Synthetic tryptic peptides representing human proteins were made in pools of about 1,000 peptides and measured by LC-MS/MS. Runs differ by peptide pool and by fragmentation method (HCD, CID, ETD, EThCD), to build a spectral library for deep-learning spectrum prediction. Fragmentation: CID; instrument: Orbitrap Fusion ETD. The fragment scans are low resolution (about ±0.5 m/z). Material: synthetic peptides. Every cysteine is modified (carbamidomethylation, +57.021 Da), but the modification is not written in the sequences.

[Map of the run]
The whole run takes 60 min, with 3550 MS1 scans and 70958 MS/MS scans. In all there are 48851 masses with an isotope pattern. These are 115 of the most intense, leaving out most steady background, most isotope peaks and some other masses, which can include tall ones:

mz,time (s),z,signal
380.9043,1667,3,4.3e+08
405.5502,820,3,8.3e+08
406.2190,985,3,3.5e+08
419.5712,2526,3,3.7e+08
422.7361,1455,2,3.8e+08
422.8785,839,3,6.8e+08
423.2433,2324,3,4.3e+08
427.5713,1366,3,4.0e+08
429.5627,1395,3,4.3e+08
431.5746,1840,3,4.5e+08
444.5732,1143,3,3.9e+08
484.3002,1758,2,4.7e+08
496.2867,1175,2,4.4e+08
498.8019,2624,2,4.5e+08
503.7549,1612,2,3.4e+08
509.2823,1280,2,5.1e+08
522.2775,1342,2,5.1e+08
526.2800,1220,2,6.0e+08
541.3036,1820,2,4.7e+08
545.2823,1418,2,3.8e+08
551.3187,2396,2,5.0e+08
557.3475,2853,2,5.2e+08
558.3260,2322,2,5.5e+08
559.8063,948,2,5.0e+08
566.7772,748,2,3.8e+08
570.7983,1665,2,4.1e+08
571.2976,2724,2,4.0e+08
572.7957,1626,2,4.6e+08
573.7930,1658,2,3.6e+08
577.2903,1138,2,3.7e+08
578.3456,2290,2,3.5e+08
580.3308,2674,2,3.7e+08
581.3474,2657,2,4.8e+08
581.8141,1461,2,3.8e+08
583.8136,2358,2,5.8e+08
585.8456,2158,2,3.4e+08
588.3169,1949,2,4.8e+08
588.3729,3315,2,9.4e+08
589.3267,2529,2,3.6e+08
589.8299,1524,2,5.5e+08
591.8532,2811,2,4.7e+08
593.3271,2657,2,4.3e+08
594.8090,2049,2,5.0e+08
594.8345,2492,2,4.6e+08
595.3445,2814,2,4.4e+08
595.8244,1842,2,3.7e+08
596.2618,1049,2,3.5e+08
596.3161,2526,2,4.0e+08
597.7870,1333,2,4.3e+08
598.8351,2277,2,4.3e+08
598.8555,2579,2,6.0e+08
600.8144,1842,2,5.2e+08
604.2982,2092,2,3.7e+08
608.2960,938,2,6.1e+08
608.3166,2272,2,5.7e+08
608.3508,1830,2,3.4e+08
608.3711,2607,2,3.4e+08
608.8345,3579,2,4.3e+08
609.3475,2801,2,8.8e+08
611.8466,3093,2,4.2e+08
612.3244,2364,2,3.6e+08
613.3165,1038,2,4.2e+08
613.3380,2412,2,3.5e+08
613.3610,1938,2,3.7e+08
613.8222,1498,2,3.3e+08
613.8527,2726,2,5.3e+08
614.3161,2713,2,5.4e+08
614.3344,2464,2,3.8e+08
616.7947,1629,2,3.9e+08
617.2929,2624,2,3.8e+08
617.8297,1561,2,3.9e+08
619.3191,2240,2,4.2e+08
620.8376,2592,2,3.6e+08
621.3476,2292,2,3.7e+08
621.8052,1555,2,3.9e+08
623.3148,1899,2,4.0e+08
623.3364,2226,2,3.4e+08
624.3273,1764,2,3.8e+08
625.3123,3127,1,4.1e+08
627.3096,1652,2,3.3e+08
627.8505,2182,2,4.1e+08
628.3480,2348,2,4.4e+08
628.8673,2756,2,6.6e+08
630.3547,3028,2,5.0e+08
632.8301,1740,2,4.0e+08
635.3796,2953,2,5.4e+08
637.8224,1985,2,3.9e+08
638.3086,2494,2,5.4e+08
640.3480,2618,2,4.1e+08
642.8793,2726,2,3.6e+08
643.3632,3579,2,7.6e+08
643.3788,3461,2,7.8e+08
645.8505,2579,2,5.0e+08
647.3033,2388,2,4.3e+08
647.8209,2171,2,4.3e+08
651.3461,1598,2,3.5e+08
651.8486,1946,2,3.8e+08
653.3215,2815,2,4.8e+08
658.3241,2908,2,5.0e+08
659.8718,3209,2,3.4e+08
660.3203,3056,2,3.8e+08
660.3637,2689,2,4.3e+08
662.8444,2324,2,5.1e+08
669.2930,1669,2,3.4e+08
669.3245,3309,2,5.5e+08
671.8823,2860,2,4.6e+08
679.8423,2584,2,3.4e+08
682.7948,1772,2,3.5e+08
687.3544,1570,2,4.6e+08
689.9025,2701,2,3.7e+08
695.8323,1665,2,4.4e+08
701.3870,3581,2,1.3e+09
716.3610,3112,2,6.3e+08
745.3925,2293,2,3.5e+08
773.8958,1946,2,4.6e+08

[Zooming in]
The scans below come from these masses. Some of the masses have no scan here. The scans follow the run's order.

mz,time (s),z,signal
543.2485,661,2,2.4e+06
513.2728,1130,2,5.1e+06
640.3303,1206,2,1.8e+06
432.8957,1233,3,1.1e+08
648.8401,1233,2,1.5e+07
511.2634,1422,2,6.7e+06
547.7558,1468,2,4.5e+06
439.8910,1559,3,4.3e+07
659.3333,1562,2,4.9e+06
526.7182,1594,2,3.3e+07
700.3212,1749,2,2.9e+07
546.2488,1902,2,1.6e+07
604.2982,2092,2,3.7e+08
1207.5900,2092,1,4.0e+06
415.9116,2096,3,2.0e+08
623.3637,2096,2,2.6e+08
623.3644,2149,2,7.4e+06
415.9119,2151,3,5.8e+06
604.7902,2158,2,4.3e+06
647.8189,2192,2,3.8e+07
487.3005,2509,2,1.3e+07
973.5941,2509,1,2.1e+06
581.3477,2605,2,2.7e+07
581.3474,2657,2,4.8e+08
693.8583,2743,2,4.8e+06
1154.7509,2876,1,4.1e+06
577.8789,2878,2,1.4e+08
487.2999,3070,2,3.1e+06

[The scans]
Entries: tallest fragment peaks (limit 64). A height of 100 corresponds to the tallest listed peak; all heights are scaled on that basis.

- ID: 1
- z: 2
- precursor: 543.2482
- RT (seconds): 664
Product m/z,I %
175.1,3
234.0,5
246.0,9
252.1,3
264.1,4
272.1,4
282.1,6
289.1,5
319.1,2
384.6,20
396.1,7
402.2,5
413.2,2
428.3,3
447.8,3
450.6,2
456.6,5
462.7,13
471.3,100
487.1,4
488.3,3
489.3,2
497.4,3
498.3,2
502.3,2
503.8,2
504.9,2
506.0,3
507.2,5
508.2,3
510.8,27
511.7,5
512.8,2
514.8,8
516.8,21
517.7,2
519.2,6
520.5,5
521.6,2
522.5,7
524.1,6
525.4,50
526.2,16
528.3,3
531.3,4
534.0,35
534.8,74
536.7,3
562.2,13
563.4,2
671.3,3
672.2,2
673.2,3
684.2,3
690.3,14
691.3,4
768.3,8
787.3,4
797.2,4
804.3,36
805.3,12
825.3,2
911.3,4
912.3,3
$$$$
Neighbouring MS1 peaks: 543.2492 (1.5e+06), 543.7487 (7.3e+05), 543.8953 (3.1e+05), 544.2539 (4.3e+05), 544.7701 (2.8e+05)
Fragment assignments:
y7++: 471.3
y6: 804.3
parent-H2O++: 534.0
y5: 690.3
y4: 562.2
y6 iso1: 805.3
b4: 396.1
b3: 282.1
b5: 524.1
y3: 402.2
y2: 289.1
b8: 911.3
b3-H2O: 264.1
y6-NH3: 787.3
b7: 797.2
y5 iso1: 691.3
y2-NH3: 272.1
y1: 175.1
b8 iso1: 912.3
b6: 684.2
y5-NH3: 673.2
y4 iso1: 563.4
Candidates, best first:
1. GSHNQCLNR [0.99]

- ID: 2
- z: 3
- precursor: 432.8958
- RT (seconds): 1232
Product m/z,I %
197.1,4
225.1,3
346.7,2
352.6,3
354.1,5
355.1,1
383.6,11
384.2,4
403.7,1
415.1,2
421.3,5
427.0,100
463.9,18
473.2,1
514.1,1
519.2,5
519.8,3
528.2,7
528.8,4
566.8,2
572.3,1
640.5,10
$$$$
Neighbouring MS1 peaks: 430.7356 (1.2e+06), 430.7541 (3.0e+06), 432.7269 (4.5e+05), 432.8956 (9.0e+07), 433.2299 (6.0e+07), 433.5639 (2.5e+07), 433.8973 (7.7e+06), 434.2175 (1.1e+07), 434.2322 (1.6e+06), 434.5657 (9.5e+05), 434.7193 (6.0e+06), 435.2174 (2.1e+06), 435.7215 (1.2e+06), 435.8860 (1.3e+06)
Fragment assignments:
parent-H2O+++: 427.0
y8++: 463.9
y7++: 383.6
y9++: 528.2
y9+++: 352.6
b2-NH3: 225.1
y5: 572.3
Candidates, best first:
1. QIECGHVVLNK [0.99]

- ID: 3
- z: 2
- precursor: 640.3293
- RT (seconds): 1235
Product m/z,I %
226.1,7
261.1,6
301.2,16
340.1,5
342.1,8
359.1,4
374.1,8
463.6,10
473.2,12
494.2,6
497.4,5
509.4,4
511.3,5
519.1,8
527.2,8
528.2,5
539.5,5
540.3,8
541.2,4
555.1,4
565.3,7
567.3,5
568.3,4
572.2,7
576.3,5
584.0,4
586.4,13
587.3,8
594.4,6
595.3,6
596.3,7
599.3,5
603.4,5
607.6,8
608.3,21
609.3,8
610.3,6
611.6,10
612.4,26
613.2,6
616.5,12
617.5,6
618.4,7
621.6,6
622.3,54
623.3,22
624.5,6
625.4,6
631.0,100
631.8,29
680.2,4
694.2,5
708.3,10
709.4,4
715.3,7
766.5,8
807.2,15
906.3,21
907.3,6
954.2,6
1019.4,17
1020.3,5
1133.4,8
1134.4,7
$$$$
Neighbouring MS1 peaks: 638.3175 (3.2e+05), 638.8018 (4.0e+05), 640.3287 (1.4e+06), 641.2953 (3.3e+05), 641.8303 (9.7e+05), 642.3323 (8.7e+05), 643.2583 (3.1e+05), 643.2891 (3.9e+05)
Fragment assignments:
parent-H2O++: 631.0
b8: 906.3
b9: 1019.4
b7: 807.2
y4: 473.2
y8++: 463.6
b6: 708.3
b10: 1133.4
y3: 374.1
y7: 766.5
y5: 572.2
b10 iso1: 1134.4
y2: 261.1
b8 iso1: 907.3
b9 iso1: 1020.3
a6: 680.2
Candidates, best first:
1. [Gln->pyro-Glu]-QIECGHVVLNK [0.99]

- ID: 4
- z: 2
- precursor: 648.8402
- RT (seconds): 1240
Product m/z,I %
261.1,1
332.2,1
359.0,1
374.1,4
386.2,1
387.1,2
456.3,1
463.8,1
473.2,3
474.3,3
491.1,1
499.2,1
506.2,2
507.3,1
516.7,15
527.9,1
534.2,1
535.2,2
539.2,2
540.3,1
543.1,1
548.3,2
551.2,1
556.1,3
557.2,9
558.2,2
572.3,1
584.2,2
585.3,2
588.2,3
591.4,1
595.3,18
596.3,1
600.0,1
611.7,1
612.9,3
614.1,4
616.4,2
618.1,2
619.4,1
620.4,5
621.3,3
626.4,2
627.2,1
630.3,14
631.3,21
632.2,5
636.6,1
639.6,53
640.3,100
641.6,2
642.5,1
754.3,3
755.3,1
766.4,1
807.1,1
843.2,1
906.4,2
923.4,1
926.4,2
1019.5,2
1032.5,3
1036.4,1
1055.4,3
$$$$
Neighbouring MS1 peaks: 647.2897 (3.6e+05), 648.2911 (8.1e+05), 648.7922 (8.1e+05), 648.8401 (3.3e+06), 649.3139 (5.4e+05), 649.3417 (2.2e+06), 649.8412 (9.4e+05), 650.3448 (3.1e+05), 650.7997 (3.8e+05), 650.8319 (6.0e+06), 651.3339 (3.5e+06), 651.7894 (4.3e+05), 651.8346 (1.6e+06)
Fragment assignments:
parent-H2O++: 639.6
y3: 374.1
y9: 1055.4
b5: 588.2
y4: 473.2
b8-NH3: 906.4
Candidates, best first:
1. QIECGHVVLNK [0.99]

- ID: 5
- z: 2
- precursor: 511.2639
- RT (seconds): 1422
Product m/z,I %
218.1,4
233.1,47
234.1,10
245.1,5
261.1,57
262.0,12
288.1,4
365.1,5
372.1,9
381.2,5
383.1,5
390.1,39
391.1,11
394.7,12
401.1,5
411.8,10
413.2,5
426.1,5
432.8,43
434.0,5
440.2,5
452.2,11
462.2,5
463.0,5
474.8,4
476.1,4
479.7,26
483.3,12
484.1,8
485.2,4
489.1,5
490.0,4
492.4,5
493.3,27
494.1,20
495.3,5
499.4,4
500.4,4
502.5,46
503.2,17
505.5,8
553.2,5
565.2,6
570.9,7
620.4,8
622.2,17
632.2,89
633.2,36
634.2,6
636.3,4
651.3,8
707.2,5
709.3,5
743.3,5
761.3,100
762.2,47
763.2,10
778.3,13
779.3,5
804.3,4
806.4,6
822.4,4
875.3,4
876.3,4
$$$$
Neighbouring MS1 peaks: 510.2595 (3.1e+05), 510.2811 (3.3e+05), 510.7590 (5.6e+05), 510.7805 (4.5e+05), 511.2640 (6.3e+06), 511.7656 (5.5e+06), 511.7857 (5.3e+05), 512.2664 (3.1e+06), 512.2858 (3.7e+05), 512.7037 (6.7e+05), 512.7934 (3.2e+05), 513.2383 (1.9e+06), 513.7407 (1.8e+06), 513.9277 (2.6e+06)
Fragment assignments:
y7: 761.3
y6: 632.2
b2: 261.1
y7 iso1: 762.2
a2: 233.1
parent-H2O++: 502.5
b3: 390.1
y6 iso1: 633.2
b3 iso1: 391.1
b3-H2O: 372.1
y7-H2O: 743.3
b7: 804.3
b8: 875.3
y2: 218.1
Candidates, best first:
1. FLEPTSEAK [0.95]

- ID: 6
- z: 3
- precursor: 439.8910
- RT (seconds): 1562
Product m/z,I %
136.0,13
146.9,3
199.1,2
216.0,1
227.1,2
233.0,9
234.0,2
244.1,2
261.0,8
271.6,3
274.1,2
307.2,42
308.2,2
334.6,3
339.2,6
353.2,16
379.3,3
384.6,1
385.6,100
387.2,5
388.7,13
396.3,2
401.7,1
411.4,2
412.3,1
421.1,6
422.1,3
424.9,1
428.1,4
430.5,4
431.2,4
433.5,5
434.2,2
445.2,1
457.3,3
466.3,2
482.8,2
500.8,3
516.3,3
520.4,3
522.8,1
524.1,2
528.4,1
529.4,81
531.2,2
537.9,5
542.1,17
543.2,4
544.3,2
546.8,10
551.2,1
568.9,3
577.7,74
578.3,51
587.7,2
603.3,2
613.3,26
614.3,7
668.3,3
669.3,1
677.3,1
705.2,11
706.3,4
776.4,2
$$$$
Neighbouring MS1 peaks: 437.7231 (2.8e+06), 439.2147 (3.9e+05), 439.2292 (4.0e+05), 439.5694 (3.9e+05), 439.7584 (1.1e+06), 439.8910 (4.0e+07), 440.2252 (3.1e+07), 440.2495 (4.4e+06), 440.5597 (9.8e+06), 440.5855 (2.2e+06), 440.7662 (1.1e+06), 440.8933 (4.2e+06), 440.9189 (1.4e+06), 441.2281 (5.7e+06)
Fragment assignments:
y10+++: 385.6
y9++: 529.4
y10++: 577.7
y5++: 307.2
y5: 613.3
b5: 542.1
b6++: 353.2
y6++: 388.7
imm(Y): 136.0
b6: 705.2
a2: 233.0
b2: 261.0
y5 iso1: 614.3
y3: 387.2
b5 iso1: 543.2
b6 iso1: 706.3
y4: 516.3
b5++: 271.6
y8++: 500.8
b8++: 466.3
y6: 776.4
Candidates, best first:
1. YPGSHYPEIVR [0.99]

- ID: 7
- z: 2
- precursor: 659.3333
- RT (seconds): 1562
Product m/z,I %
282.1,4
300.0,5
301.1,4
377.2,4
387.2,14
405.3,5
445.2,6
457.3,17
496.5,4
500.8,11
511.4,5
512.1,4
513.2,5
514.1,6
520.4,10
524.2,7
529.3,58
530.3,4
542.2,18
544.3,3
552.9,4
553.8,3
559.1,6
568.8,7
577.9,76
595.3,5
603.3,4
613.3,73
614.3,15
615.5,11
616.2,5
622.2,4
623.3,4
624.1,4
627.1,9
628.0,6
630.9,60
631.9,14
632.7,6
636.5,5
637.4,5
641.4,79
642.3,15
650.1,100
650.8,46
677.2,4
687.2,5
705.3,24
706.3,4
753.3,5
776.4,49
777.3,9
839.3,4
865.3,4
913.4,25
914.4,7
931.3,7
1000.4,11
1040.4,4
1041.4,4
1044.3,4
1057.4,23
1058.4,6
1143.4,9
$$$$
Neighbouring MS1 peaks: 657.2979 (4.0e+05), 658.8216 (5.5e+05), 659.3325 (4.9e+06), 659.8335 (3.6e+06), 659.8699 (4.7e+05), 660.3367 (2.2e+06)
The same neutral mass as scan 6, in a different charge state and at about the same time. Recurring here: that scan's b5, b6, y3, y5, y6, y8++, y9++ and y10++.
Fragment assignments:
parent-H2O++: 650.1
y10++: 577.9
y5: 613.3
y9++: 529.3
y6: 776.4
y7: 913.4
b6: 705.3
y9: 1057.4
b5: 542.2
y7++ or b8-H2O++: 457.3
y5 iso1: 614.3
y3: 387.2
y8: 1000.4
y8++: 500.8
y9-H2O++: 520.4
y6 iso1: 777.3
b10: 1143.4
b8: 931.3
y7 iso1: 914.4
b5-H2O: 524.2
a5: 514.1
y9 iso1: 1058.4
b6-H2O: 687.2
b3-H2O: 300.0
y5-H2O: 595.3
b6 iso1: 706.3
a6: 677.2
b9: 1044.3
y9-NH3: 1040.4
a4: 377.2
Candidates, best first:
1. YPGSHYPEIVR [0.99]

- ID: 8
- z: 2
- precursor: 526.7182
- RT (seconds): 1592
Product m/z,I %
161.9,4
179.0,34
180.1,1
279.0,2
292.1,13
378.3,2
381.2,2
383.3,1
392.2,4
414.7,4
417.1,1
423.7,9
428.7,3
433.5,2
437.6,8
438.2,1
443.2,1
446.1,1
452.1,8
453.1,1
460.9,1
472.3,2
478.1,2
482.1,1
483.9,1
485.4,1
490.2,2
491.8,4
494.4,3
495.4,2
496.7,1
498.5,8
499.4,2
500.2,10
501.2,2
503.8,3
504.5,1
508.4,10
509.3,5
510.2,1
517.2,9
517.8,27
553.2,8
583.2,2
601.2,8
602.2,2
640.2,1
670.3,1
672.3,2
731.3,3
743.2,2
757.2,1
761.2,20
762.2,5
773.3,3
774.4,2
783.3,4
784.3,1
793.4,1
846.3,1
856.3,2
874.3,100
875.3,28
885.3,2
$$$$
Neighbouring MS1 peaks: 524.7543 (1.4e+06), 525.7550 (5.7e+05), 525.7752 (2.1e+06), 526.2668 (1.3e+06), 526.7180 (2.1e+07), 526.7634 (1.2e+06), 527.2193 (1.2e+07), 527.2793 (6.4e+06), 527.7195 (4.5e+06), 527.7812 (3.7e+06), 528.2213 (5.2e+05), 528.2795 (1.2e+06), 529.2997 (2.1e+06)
Fragment assignments:
b8: 874.3
y1: 179.0
b8 iso1: 875.3
parent-H2O++: 517.8
b7: 761.2
y2: 292.1
b5: 500.2
b6: 601.2
b8++: 437.6
y3: 452.1
y4: 553.2
b7 iso1: 762.2
y1-NH3: 161.9
b7++: 381.2
b7-H2O: 743.2
b8-H2O: 856.3
b6 iso1: 602.2
b5 iso1: 501.2
y3 iso1: 453.1
Candidates, best first:
1. SAHGFTCIC [0.99]

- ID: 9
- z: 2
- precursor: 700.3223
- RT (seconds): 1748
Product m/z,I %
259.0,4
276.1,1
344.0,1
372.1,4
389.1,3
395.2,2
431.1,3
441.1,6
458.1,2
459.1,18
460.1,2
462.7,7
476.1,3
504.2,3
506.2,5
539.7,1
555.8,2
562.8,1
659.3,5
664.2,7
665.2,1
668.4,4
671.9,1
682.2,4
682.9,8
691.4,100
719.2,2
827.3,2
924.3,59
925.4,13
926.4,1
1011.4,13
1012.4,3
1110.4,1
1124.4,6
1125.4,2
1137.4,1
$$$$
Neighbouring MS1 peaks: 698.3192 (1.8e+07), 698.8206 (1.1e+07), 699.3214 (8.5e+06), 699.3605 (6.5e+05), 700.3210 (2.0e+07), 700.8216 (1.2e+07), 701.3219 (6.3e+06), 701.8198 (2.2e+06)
Fragment assignments:
parent-H2O++: 691.4
y7: 924.3
b4-NH3: 459.1
y7 iso1: 925.4
y8: 1011.4
y5: 664.2
y7++: 462.7
y9: 1124.4
y8++: 506.2
b2-NH3: 259.0
y4: 504.2
y8 iso1: 1012.4
b4: 476.1
y9 iso1: 1125.4
b4-NH3 iso1: 460.1
b4-H2O: 458.1
y5 iso1: 665.2
Candidates, best first:
1. QM[Oxidation]LSPYCDTLR [0.99]

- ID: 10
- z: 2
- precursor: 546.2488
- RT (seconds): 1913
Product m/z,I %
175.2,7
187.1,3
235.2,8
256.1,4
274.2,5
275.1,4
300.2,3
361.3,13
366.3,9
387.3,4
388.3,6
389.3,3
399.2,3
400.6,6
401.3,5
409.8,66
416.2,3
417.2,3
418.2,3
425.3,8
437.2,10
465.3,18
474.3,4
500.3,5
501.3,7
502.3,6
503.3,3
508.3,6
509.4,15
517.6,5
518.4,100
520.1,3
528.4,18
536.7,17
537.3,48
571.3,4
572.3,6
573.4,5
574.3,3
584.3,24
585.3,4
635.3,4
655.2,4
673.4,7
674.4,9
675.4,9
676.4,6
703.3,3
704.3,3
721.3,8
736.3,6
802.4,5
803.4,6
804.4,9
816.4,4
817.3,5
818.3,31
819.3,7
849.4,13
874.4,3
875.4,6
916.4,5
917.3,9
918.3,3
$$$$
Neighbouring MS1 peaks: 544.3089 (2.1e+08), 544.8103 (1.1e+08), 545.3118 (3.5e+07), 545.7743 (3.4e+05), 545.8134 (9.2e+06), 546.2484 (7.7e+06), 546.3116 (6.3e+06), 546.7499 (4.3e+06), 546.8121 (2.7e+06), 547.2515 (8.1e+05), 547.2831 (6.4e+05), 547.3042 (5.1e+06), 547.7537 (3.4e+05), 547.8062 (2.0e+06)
Fragment assignments:
y6++: 409.8
parent-H2O++: 537.3
y6: 818.3
y4: 584.3
y7-H2O++: 465.3
y5++: 361.3
y3: 437.2
b8: 917.3
y5: 721.3
y6 iso1: 819.3
y1: 175.2
b5: 508.3
b3: 274.2
b7: 802.4
y4 iso1: 585.3
b3-H2O: 256.1
b6: 655.2
y5-H2O: 703.3
y5-NH3: 704.3
b8 iso1: 918.3
Candidates, best first:
1. GSEPHFFDR [0.99]

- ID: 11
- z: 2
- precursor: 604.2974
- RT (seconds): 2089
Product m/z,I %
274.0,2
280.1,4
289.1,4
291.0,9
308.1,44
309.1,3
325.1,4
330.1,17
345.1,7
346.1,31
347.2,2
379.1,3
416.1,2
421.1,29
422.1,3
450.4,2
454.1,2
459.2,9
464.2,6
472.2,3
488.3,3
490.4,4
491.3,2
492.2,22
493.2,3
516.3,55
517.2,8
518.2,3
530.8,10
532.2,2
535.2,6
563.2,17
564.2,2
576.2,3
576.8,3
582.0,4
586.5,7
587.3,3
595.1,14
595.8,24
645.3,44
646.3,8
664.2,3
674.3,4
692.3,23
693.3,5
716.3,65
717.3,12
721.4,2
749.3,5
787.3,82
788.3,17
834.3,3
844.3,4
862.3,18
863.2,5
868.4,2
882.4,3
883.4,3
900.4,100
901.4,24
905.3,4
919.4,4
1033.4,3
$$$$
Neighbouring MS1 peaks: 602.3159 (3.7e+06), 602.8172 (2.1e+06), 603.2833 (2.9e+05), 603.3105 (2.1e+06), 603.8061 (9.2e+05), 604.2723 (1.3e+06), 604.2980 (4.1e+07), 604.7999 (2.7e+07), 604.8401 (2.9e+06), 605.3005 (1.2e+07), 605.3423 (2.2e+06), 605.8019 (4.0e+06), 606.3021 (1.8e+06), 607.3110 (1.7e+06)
Fragment assignments:
y9: 900.4
y8: 787.3
y7: 716.3
y5: 516.3
b2: 308.1
y6: 645.3
y3: 346.1
b3: 421.1
b6: 692.3
b4: 492.2
b8: 862.3
b5: 563.2
y8 iso1: 788.3
parent-H2O++: 595.1
y7 iso1: 717.3
y10++: 530.8
y4: 459.2
b2-NH3: 291.0
y6 iso1: 646.3
y5 iso1: 517.2
a4: 464.2
a5: 535.2
b8 iso1: 863.2
b6 iso1: 693.3
b7: 749.3
y2: 289.1
b9: 919.4
b8-H2O: 844.3
a2: 280.1
b6-H2O: 674.3
b3 iso1: 422.1
b10: 1033.4
a6: 664.2
b4 iso1: 493.2
y9-NH3: 883.4
a8: 834.3
y9-H2O: 882.4
b5 iso1: 564.2
Candidates, best first:
1. FCLAAEGLGNR [0.99]

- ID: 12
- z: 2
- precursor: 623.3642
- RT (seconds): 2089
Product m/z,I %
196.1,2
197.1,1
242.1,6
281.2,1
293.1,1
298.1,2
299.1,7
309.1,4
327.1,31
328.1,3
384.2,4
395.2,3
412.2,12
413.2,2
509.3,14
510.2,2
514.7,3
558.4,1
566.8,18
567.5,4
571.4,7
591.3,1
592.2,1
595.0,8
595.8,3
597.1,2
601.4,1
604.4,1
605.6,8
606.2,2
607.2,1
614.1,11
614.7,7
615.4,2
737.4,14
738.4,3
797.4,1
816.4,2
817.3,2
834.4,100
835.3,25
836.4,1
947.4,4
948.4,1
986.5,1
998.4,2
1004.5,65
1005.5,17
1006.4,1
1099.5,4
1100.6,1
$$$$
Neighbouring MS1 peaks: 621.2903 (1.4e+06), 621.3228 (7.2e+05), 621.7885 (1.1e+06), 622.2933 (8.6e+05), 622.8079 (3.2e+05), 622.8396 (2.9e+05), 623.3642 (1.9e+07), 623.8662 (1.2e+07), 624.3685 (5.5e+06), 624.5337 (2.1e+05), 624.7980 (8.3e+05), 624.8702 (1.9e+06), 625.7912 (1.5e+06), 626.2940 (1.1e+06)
Fragment assignments:
y7: 834.4
y9: 1004.5
y7 iso1: 835.3
y10++: 566.8
y9 iso1: 1005.5
b5 or y4: 509.3
b7 or y6: 737.4
b4: 412.2
parent-H2O++: 614.1
b3: 299.1
b2: 242.1
a4: 384.2
y8: 947.4
b10: 1099.5
y5-H2O: 606.2
y7-H2O: 816.4
b4 iso1: 413.2
y8 iso1: 948.4
b10 iso1: 1100.6
Candidates, best first:
1. IKGLPIDNFTK [0.99]

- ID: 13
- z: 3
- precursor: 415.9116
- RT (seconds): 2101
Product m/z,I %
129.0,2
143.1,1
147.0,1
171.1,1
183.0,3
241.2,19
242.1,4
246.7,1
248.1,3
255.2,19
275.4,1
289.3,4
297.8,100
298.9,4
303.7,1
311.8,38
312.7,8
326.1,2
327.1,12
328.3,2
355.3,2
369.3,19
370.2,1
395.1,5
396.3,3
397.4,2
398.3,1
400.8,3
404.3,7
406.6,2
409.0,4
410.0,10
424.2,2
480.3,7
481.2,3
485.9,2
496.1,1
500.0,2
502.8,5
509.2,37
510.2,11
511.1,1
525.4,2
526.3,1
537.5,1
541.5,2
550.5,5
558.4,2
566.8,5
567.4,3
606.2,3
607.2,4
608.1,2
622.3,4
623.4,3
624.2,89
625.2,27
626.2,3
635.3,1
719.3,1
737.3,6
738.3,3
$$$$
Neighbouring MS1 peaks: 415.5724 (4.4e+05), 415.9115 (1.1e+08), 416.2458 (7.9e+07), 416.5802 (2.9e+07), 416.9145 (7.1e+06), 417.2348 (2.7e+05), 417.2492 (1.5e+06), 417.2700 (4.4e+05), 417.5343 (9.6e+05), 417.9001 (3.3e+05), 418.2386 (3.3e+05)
Fragment assignments:
y5: 624.2
b6++: 311.8
y4 or b5: 509.2
y5 iso1: 625.2
b5++ or y4++: 255.2
y6++ or b7++: 369.3
parent-H2O+++: 410.0
y10++: 566.8
y9++: 502.8
b6: 622.3
y5-NH3: 607.2
y5-H2O: 606.2
y2: 248.1
y1-H2O: 129.0
y5-NH3 iso1: 608.1
Candidates, best first:
1. IKGLPIDNFTK [0.98]

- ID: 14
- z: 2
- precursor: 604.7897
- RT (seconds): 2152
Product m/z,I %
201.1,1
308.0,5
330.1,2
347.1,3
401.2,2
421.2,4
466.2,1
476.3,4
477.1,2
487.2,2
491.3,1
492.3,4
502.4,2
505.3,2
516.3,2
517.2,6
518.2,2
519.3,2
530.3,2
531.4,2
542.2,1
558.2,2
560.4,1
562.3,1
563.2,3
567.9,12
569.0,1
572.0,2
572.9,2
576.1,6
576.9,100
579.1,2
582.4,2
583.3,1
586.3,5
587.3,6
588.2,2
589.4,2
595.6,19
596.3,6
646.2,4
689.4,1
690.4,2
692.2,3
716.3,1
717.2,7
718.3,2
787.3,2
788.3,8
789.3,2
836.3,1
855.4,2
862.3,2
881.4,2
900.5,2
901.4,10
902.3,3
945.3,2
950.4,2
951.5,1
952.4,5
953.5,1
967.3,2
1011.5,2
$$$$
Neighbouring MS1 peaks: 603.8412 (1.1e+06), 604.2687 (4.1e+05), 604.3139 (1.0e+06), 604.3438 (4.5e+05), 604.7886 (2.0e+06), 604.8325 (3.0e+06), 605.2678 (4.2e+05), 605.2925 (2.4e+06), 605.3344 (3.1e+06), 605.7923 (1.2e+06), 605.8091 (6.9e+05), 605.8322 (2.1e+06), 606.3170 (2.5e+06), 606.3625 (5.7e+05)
Compared with scan 11, this peptide measures about 0.98 Da heavier. Shared peaks include scan 11's b2, b3, b5, b6 and b8.
Fragment assignments:
parent-H2O++: 595.6
y9: 901.4
y8: 788.3
y7: 717.2
y5: 517.2
b2: 308.0
y6: 646.2
b3: 421.2
y3: 347.1
b6: 692.2
b5: 563.2
y9 iso1: 902.3
b8: 862.3
y3-NH3: 330.1
y5 iso1: 518.2
y8 iso1: 789.3
y7 iso1: 718.3
Candidates, best first:
1. FCLAAEGLGN[Deamidated]R [0.95]

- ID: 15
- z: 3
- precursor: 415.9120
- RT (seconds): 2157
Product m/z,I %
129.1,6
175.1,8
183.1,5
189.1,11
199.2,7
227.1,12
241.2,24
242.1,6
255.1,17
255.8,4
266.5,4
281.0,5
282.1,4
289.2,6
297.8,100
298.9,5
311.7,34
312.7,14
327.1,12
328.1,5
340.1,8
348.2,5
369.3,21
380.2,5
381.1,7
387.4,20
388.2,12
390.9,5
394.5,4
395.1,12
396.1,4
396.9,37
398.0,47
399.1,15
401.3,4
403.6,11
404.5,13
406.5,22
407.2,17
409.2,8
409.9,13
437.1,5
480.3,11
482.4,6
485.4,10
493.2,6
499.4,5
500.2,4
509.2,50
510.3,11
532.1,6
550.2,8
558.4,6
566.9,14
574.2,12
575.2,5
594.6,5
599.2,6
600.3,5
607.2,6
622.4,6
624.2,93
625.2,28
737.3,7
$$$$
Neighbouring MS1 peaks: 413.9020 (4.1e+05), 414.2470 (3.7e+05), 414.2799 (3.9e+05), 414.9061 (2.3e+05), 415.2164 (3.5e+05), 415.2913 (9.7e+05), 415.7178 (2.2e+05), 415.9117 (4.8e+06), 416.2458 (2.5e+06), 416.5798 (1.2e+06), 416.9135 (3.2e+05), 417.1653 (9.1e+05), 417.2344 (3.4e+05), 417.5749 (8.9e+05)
Same precursor as scan 13. Shared peaks include scan 13's b6, b6++, y5 and y10++.
Fragment assignments:
y5: 624.2
y4 or b5: 509.2
b6++: 311.7
y5 iso1: 625.2
y6++ or b7++: 369.3
b5++ or y4++: 255.1
y10++: 566.9
parent-H2O+++: 409.9
y3: 395.1
b10++: 550.2
b6: 622.4
y1-H2O: 129.1
y3 iso1: 396.1
Candidates, best first:
1. IKGLPIDNFTK [0.99]

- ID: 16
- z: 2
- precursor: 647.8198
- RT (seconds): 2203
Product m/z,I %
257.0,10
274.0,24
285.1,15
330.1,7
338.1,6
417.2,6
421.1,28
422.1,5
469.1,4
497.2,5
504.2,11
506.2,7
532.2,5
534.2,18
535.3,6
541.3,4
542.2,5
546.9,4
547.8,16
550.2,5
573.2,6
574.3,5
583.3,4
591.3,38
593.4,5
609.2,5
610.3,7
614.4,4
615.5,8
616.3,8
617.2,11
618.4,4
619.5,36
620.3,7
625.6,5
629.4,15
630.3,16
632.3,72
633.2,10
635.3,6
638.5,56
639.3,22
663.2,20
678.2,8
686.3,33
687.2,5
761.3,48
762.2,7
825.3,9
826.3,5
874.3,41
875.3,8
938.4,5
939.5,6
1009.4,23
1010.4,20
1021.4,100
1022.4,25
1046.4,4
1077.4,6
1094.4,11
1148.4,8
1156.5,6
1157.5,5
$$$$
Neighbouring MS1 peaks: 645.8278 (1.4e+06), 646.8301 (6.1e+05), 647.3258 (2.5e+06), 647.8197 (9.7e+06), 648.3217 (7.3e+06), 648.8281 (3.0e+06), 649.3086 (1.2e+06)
Compared with scan 5, the neutral mass is about 273.11 Da heavier. The peaks in common include scan 5's y6 and y7. Shifted by that mass: that scan's b2 to 534.2 (b4 here), b3 to 663.2 (b5 here), b7 to 1077.4 (b9 here), b8 to 1148.4 (b10 here).
Fragment assignments:
y9: 1021.4
y6: 632.3
parent-H2O++: 638.5
y7: 761.3
y8: 874.3
y10++: 591.3
b3: 421.1
y9 iso1: 1022.4
b2: 274.0
b5: 663.2
b4: 534.2
b2-NH3: 257.0
y6 iso1: 633.2
y8 iso1: 875.3
b10: 1148.4
a4: 506.2
y7 iso1: 762.2
y3-NH3: 330.1
b9: 1077.4
a5: 635.3
b3 iso1: 422.1
Candidates, best first:
1. LCFLEPTSEAK [0.99]

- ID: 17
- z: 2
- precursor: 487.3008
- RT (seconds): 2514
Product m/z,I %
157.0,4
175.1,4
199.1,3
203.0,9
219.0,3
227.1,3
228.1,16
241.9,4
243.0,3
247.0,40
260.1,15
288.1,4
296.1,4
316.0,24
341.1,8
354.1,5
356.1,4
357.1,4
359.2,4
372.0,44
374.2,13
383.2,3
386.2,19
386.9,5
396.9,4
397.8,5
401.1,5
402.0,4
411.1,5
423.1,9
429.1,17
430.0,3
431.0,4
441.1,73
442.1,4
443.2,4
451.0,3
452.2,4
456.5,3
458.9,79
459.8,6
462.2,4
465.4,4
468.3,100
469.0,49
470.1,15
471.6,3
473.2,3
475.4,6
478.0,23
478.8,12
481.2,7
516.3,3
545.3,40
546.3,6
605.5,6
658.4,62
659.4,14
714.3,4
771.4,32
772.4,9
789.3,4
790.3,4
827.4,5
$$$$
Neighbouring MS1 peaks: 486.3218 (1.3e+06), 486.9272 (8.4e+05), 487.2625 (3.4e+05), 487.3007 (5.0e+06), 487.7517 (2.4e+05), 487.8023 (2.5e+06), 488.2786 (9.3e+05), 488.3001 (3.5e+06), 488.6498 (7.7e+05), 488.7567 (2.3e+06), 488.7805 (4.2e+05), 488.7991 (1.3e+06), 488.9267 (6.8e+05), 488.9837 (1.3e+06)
Fragment assignments:
y6: 658.4
y5: 545.3
y7: 771.4
b3: 316.0
parent-H2O++: 478.0
y7++: 386.2
b4: 429.1
y2: 260.1
y6 iso1: 659.4
b2: 203.0
y7 iso1: 772.4
y3-H2O: 341.1
y5 iso1: 546.3
b4-H2O: 411.1
b8: 827.4
y3: 359.2
a2: 175.1
a3: 288.1
b7: 714.3
b5: 516.3
b4 iso1: 430.0
Candidates, best first:
1. SDIISVVIK [0.99]

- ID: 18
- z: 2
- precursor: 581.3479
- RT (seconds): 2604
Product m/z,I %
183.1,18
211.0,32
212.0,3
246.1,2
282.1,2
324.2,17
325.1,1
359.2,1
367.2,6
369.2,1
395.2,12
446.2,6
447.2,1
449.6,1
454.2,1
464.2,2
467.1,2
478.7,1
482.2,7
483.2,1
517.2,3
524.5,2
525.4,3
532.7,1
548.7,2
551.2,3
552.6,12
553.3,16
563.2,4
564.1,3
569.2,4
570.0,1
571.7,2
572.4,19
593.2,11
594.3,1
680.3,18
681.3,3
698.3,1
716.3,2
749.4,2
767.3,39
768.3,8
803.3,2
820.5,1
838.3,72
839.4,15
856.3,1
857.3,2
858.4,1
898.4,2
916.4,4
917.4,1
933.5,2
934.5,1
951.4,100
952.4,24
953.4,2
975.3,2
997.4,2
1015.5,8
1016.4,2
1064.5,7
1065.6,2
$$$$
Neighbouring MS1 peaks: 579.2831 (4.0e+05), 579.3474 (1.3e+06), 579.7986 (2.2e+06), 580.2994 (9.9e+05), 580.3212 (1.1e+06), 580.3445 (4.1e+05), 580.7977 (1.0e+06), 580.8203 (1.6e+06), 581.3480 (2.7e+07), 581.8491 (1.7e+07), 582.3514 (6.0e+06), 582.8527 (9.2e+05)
Fragment assignments:
y9: 951.4
y8: 838.3
y7: 767.3
b2: 211.0
y9 iso1: 952.4
parent-H2O++: 572.4
y6: 680.3
a2: 183.1
b3: 324.2
y8 iso1: 839.4
b4: 395.2
y5: 593.2
b10: 1015.5
y7 iso1: 768.3
b5: 482.2
y10: 1064.5
y4: 446.2
a4: 367.2
b6: 569.2
b9: 916.4
y6 iso1: 681.3
b6-H2O: 551.2
y9-H2O: 933.5
b7: 716.3
y10 iso1: 1065.6
b10 iso1: 1016.4
b10-H2O: 997.4
b5-H2O: 464.2
y9-H2O++: 467.1
y2: 246.1
b8: 803.3
y4 iso1: 447.2
b9 iso1: 917.4
y5 iso1: 594.3
b6 iso1: 570.0
b5 iso1: 483.2
Candidates, best first:
1. PLIASSFSLVK [0.99]

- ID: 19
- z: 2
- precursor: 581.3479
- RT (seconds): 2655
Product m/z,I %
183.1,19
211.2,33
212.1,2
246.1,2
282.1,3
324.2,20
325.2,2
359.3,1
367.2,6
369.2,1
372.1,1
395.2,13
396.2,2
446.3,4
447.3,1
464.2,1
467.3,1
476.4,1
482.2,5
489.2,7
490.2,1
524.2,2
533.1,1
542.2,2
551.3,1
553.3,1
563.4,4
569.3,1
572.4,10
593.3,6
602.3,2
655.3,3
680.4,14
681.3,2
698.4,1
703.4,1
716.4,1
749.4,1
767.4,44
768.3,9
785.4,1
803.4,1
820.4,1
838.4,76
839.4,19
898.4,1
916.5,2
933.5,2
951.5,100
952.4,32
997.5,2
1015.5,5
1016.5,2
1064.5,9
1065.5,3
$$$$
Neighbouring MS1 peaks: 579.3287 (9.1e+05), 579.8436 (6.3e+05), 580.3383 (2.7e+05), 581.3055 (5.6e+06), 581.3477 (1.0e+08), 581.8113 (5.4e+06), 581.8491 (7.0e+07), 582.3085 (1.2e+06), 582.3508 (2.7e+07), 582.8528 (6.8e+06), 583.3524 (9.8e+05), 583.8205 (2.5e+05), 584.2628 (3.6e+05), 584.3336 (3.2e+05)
Same precursor as scan 18. Recurring here: that scan's b10, y4, y5, y6, y7, y8, y9 and y10.
Fragment assignments:
y9: 951.5
y8: 838.4
y7: 767.4
b2: 211.2
y9 iso1: 952.4
b3: 324.2
a2: 183.1
y8 iso1: 839.4
y6: 680.4
b4: 395.2
parent-H2O++: 572.4
y7 iso1: 768.3
y10: 1064.5
a4: 367.2
y5: 593.3
b10: 1015.5
b5: 482.2
y4: 446.3
y10 iso1: 1065.5
y6 iso1: 681.3
y9-H2O: 933.5
b10 iso1: 1016.5
b4 iso1: 396.2
y4 iso1: 447.3
Candidates, best first:
1. PLIASSFSLVK [0.99]

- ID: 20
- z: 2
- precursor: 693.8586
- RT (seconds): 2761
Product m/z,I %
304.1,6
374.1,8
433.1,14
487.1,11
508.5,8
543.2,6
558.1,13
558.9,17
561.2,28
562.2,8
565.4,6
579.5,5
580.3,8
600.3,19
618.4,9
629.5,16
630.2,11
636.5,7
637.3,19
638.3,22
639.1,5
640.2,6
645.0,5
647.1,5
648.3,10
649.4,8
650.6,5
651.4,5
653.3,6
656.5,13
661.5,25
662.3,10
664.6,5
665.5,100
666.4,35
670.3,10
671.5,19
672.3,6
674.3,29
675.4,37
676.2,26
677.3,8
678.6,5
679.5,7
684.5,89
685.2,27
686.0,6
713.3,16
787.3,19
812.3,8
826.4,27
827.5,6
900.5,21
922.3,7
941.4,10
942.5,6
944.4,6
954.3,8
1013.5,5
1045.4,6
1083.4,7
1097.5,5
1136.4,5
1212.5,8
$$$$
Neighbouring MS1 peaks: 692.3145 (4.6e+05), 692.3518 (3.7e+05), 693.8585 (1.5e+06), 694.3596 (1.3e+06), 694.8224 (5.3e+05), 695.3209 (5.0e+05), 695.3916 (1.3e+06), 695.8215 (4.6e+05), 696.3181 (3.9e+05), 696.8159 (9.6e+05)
Fragment assignments:
parent-H2O++: 684.5
y5: 674.3
y4: 561.2
b7: 826.4
y7: 900.5
b5: 600.3
y6: 787.3
b6: 713.3
y3: 433.1
b4: 487.1
b3: 374.1
y4 iso1: 562.2
b8: 954.3
b10: 1212.5
b9: 1083.4
y10++: 636.5
b7 iso1: 827.5
y2: 304.1
y4-H2O: 543.2
y8: 1013.5
Candidates, best first:
1. DEEILLLQEER [0.99]

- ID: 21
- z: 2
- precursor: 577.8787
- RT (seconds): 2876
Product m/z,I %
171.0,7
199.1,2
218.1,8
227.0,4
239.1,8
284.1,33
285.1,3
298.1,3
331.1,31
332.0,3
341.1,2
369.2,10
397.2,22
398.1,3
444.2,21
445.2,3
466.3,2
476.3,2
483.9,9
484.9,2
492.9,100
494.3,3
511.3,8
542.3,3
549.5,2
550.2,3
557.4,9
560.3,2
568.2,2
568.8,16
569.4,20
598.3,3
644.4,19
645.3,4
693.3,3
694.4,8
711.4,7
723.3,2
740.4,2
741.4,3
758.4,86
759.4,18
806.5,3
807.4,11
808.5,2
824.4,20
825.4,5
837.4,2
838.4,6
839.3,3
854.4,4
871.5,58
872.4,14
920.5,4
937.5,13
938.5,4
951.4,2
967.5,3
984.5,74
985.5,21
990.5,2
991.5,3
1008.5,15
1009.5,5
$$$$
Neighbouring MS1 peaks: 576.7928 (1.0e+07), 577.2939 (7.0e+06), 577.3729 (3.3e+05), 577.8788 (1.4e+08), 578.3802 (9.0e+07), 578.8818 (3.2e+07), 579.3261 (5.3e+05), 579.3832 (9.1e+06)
Fragment assignments:
y9++: 492.9
y7: 758.4
y9: 984.5
y8: 871.5
b3: 284.1
y3: 331.1
b4: 397.2
y9 iso1: 985.5
y4: 444.2
b8: 824.4
y6: 644.4
y7 iso1: 759.4
parent-H2O++: 568.8
b10: 1008.5
y8 iso1: 872.4
b9: 937.5
b8-NH3: 807.4
a4: 369.2
y9-H2O++: 483.9
y5: 557.4
b7-NH3: 694.4
b5: 511.3
y2: 218.1
b7: 711.4
b2: 171.0
b10 iso1: 1009.5
b8 iso1: 825.4
b9 iso1: 938.5
y8-NH3: 854.4
y6 iso1: 645.3
b9-NH3: 920.5
y4 iso1: 445.2
y7-NH3: 741.4
b5-NH3: 494.3
b8-H2O: 806.5
b6: 598.3
y10++: 542.3
b4 iso1: 398.1
b10-NH3: 991.5
b7-H2O: 693.3
y9-NH3: 967.5
y7-H2O: 740.4
b8-NH3 iso1: 808.5
b10-H2O: 990.5
Candidates, best first:
1. AVLLNSLILAK [0.99]

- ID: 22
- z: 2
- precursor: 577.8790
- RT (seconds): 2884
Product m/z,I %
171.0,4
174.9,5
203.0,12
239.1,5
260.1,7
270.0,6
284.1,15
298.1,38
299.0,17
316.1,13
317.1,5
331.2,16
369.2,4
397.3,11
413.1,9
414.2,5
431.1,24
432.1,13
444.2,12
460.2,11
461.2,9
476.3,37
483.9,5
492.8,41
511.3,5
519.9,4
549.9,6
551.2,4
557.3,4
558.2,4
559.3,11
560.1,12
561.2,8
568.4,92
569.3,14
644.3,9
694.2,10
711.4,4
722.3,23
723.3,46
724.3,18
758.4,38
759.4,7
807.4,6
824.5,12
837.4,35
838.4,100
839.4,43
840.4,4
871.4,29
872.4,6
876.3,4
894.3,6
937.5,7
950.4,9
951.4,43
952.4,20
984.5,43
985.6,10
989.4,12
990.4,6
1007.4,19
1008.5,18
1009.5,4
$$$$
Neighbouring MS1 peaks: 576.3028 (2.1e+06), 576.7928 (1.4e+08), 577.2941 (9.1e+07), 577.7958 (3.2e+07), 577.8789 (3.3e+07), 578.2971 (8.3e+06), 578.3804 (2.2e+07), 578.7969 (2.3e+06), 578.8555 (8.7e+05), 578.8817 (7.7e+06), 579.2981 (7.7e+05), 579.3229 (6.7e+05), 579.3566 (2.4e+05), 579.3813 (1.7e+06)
Same precursor as scan 21 and at about the same time. The peaks in common include that scan's y3, y4, y5, y6, y7, y8, y9 and y9++.
Fragment assignments:
parent-H2O++: 568.4
y9: 984.5
y9++: 492.8
y7: 758.4
y8: 871.4
y3: 331.2
b3: 284.1
y4: 444.2
b8: 824.5
b4: 397.3
b7-NH3: 694.2
y9 iso1: 985.6
y6: 644.3
y7 iso1: 759.4
b9: 937.5
y8 iso1: 872.4
b8-NH3: 807.4
b5: 511.3
b7: 711.4
b2: 171.0
y5: 557.3
a4: 369.2
Candidates, best first:
1. AVLLNSLILAK [0.99]

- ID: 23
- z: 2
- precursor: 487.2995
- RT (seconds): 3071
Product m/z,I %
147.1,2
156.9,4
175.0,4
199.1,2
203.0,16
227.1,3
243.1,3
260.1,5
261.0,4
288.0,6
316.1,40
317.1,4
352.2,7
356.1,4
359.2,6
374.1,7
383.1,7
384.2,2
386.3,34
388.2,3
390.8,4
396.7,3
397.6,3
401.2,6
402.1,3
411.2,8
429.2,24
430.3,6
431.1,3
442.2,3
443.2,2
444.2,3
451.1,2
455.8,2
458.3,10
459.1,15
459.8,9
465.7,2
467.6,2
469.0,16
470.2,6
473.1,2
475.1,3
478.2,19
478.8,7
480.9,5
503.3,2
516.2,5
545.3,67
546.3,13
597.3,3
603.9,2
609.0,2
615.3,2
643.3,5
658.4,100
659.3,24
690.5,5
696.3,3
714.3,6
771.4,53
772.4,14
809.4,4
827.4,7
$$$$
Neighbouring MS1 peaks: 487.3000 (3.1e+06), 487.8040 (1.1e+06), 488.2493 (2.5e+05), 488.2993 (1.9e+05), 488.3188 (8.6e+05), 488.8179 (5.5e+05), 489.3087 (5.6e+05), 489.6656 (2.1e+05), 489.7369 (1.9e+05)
The same precursor as scan 17, but 9 min later. The peaks in common include scan 17's b7, b8, y2, y3, y5, y6, y7 and y7++.
Fragment assignments:
y6: 658.4
y5: 545.3
y7: 771.4
b3: 316.1
y7++: 386.3
b4: 429.2
y6 iso1: 659.3
parent-H2O++: 478.2
b2: 203.0
y7 iso1: 772.4
y5 iso1: 546.3
y4: 458.3
b4-H2O: 411.2
b8: 827.4
a4: 401.2
b7: 714.3
b4 iso1: 430.3
y3: 359.2
a3: 288.0
b5: 516.2
y2: 260.1
b8-H2O: 809.4
a2: 175.0
b7-H2O: 696.3
b6-H2O: 597.3
y2-NH3: 243.1
b6: 615.3
y1: 147.1
Candidates, best first:
1. SDIISVVIK [0.99]

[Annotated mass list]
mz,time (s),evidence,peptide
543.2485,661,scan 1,GSHNQCLNR
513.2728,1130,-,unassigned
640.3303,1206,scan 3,[Gln->pyro-Glu]-QIECGHVVLNK
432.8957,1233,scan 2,QIECGHVVLNK
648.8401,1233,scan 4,QIECGHVVLNK
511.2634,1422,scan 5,FLEPTSEAK
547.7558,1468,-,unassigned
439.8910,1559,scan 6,YPGSHYPEIVR
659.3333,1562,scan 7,YPGSHYPEIVR
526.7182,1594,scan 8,SAHGFTCIC
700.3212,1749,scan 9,QM[Oxidation]LSPYCDTLR
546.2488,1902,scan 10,GSEPHFFDR
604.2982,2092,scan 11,FCLAAEGLGNR
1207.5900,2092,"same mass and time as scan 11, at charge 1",FCLAAEGLGNR
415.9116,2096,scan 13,IKGLPIDNFTK
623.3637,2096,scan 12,IKGLPIDNFTK
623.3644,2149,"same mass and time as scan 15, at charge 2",IKGLPIDNFTK
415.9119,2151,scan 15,IKGLPIDNFTK
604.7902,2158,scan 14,FCLAAEGLGN[Deamidated]R
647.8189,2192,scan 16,LCFLEPTSEAK
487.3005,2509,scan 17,SDIISVVIK
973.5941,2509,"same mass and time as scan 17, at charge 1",SDIISVVIK
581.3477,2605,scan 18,PLIASSFSLVK
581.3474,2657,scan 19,PLIASSFSLVK
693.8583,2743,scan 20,DEEILLLQEER
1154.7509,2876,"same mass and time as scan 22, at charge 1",AVLLNSLILAK
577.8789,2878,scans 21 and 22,AVLLNSLILAK
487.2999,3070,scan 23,SDIISVVIK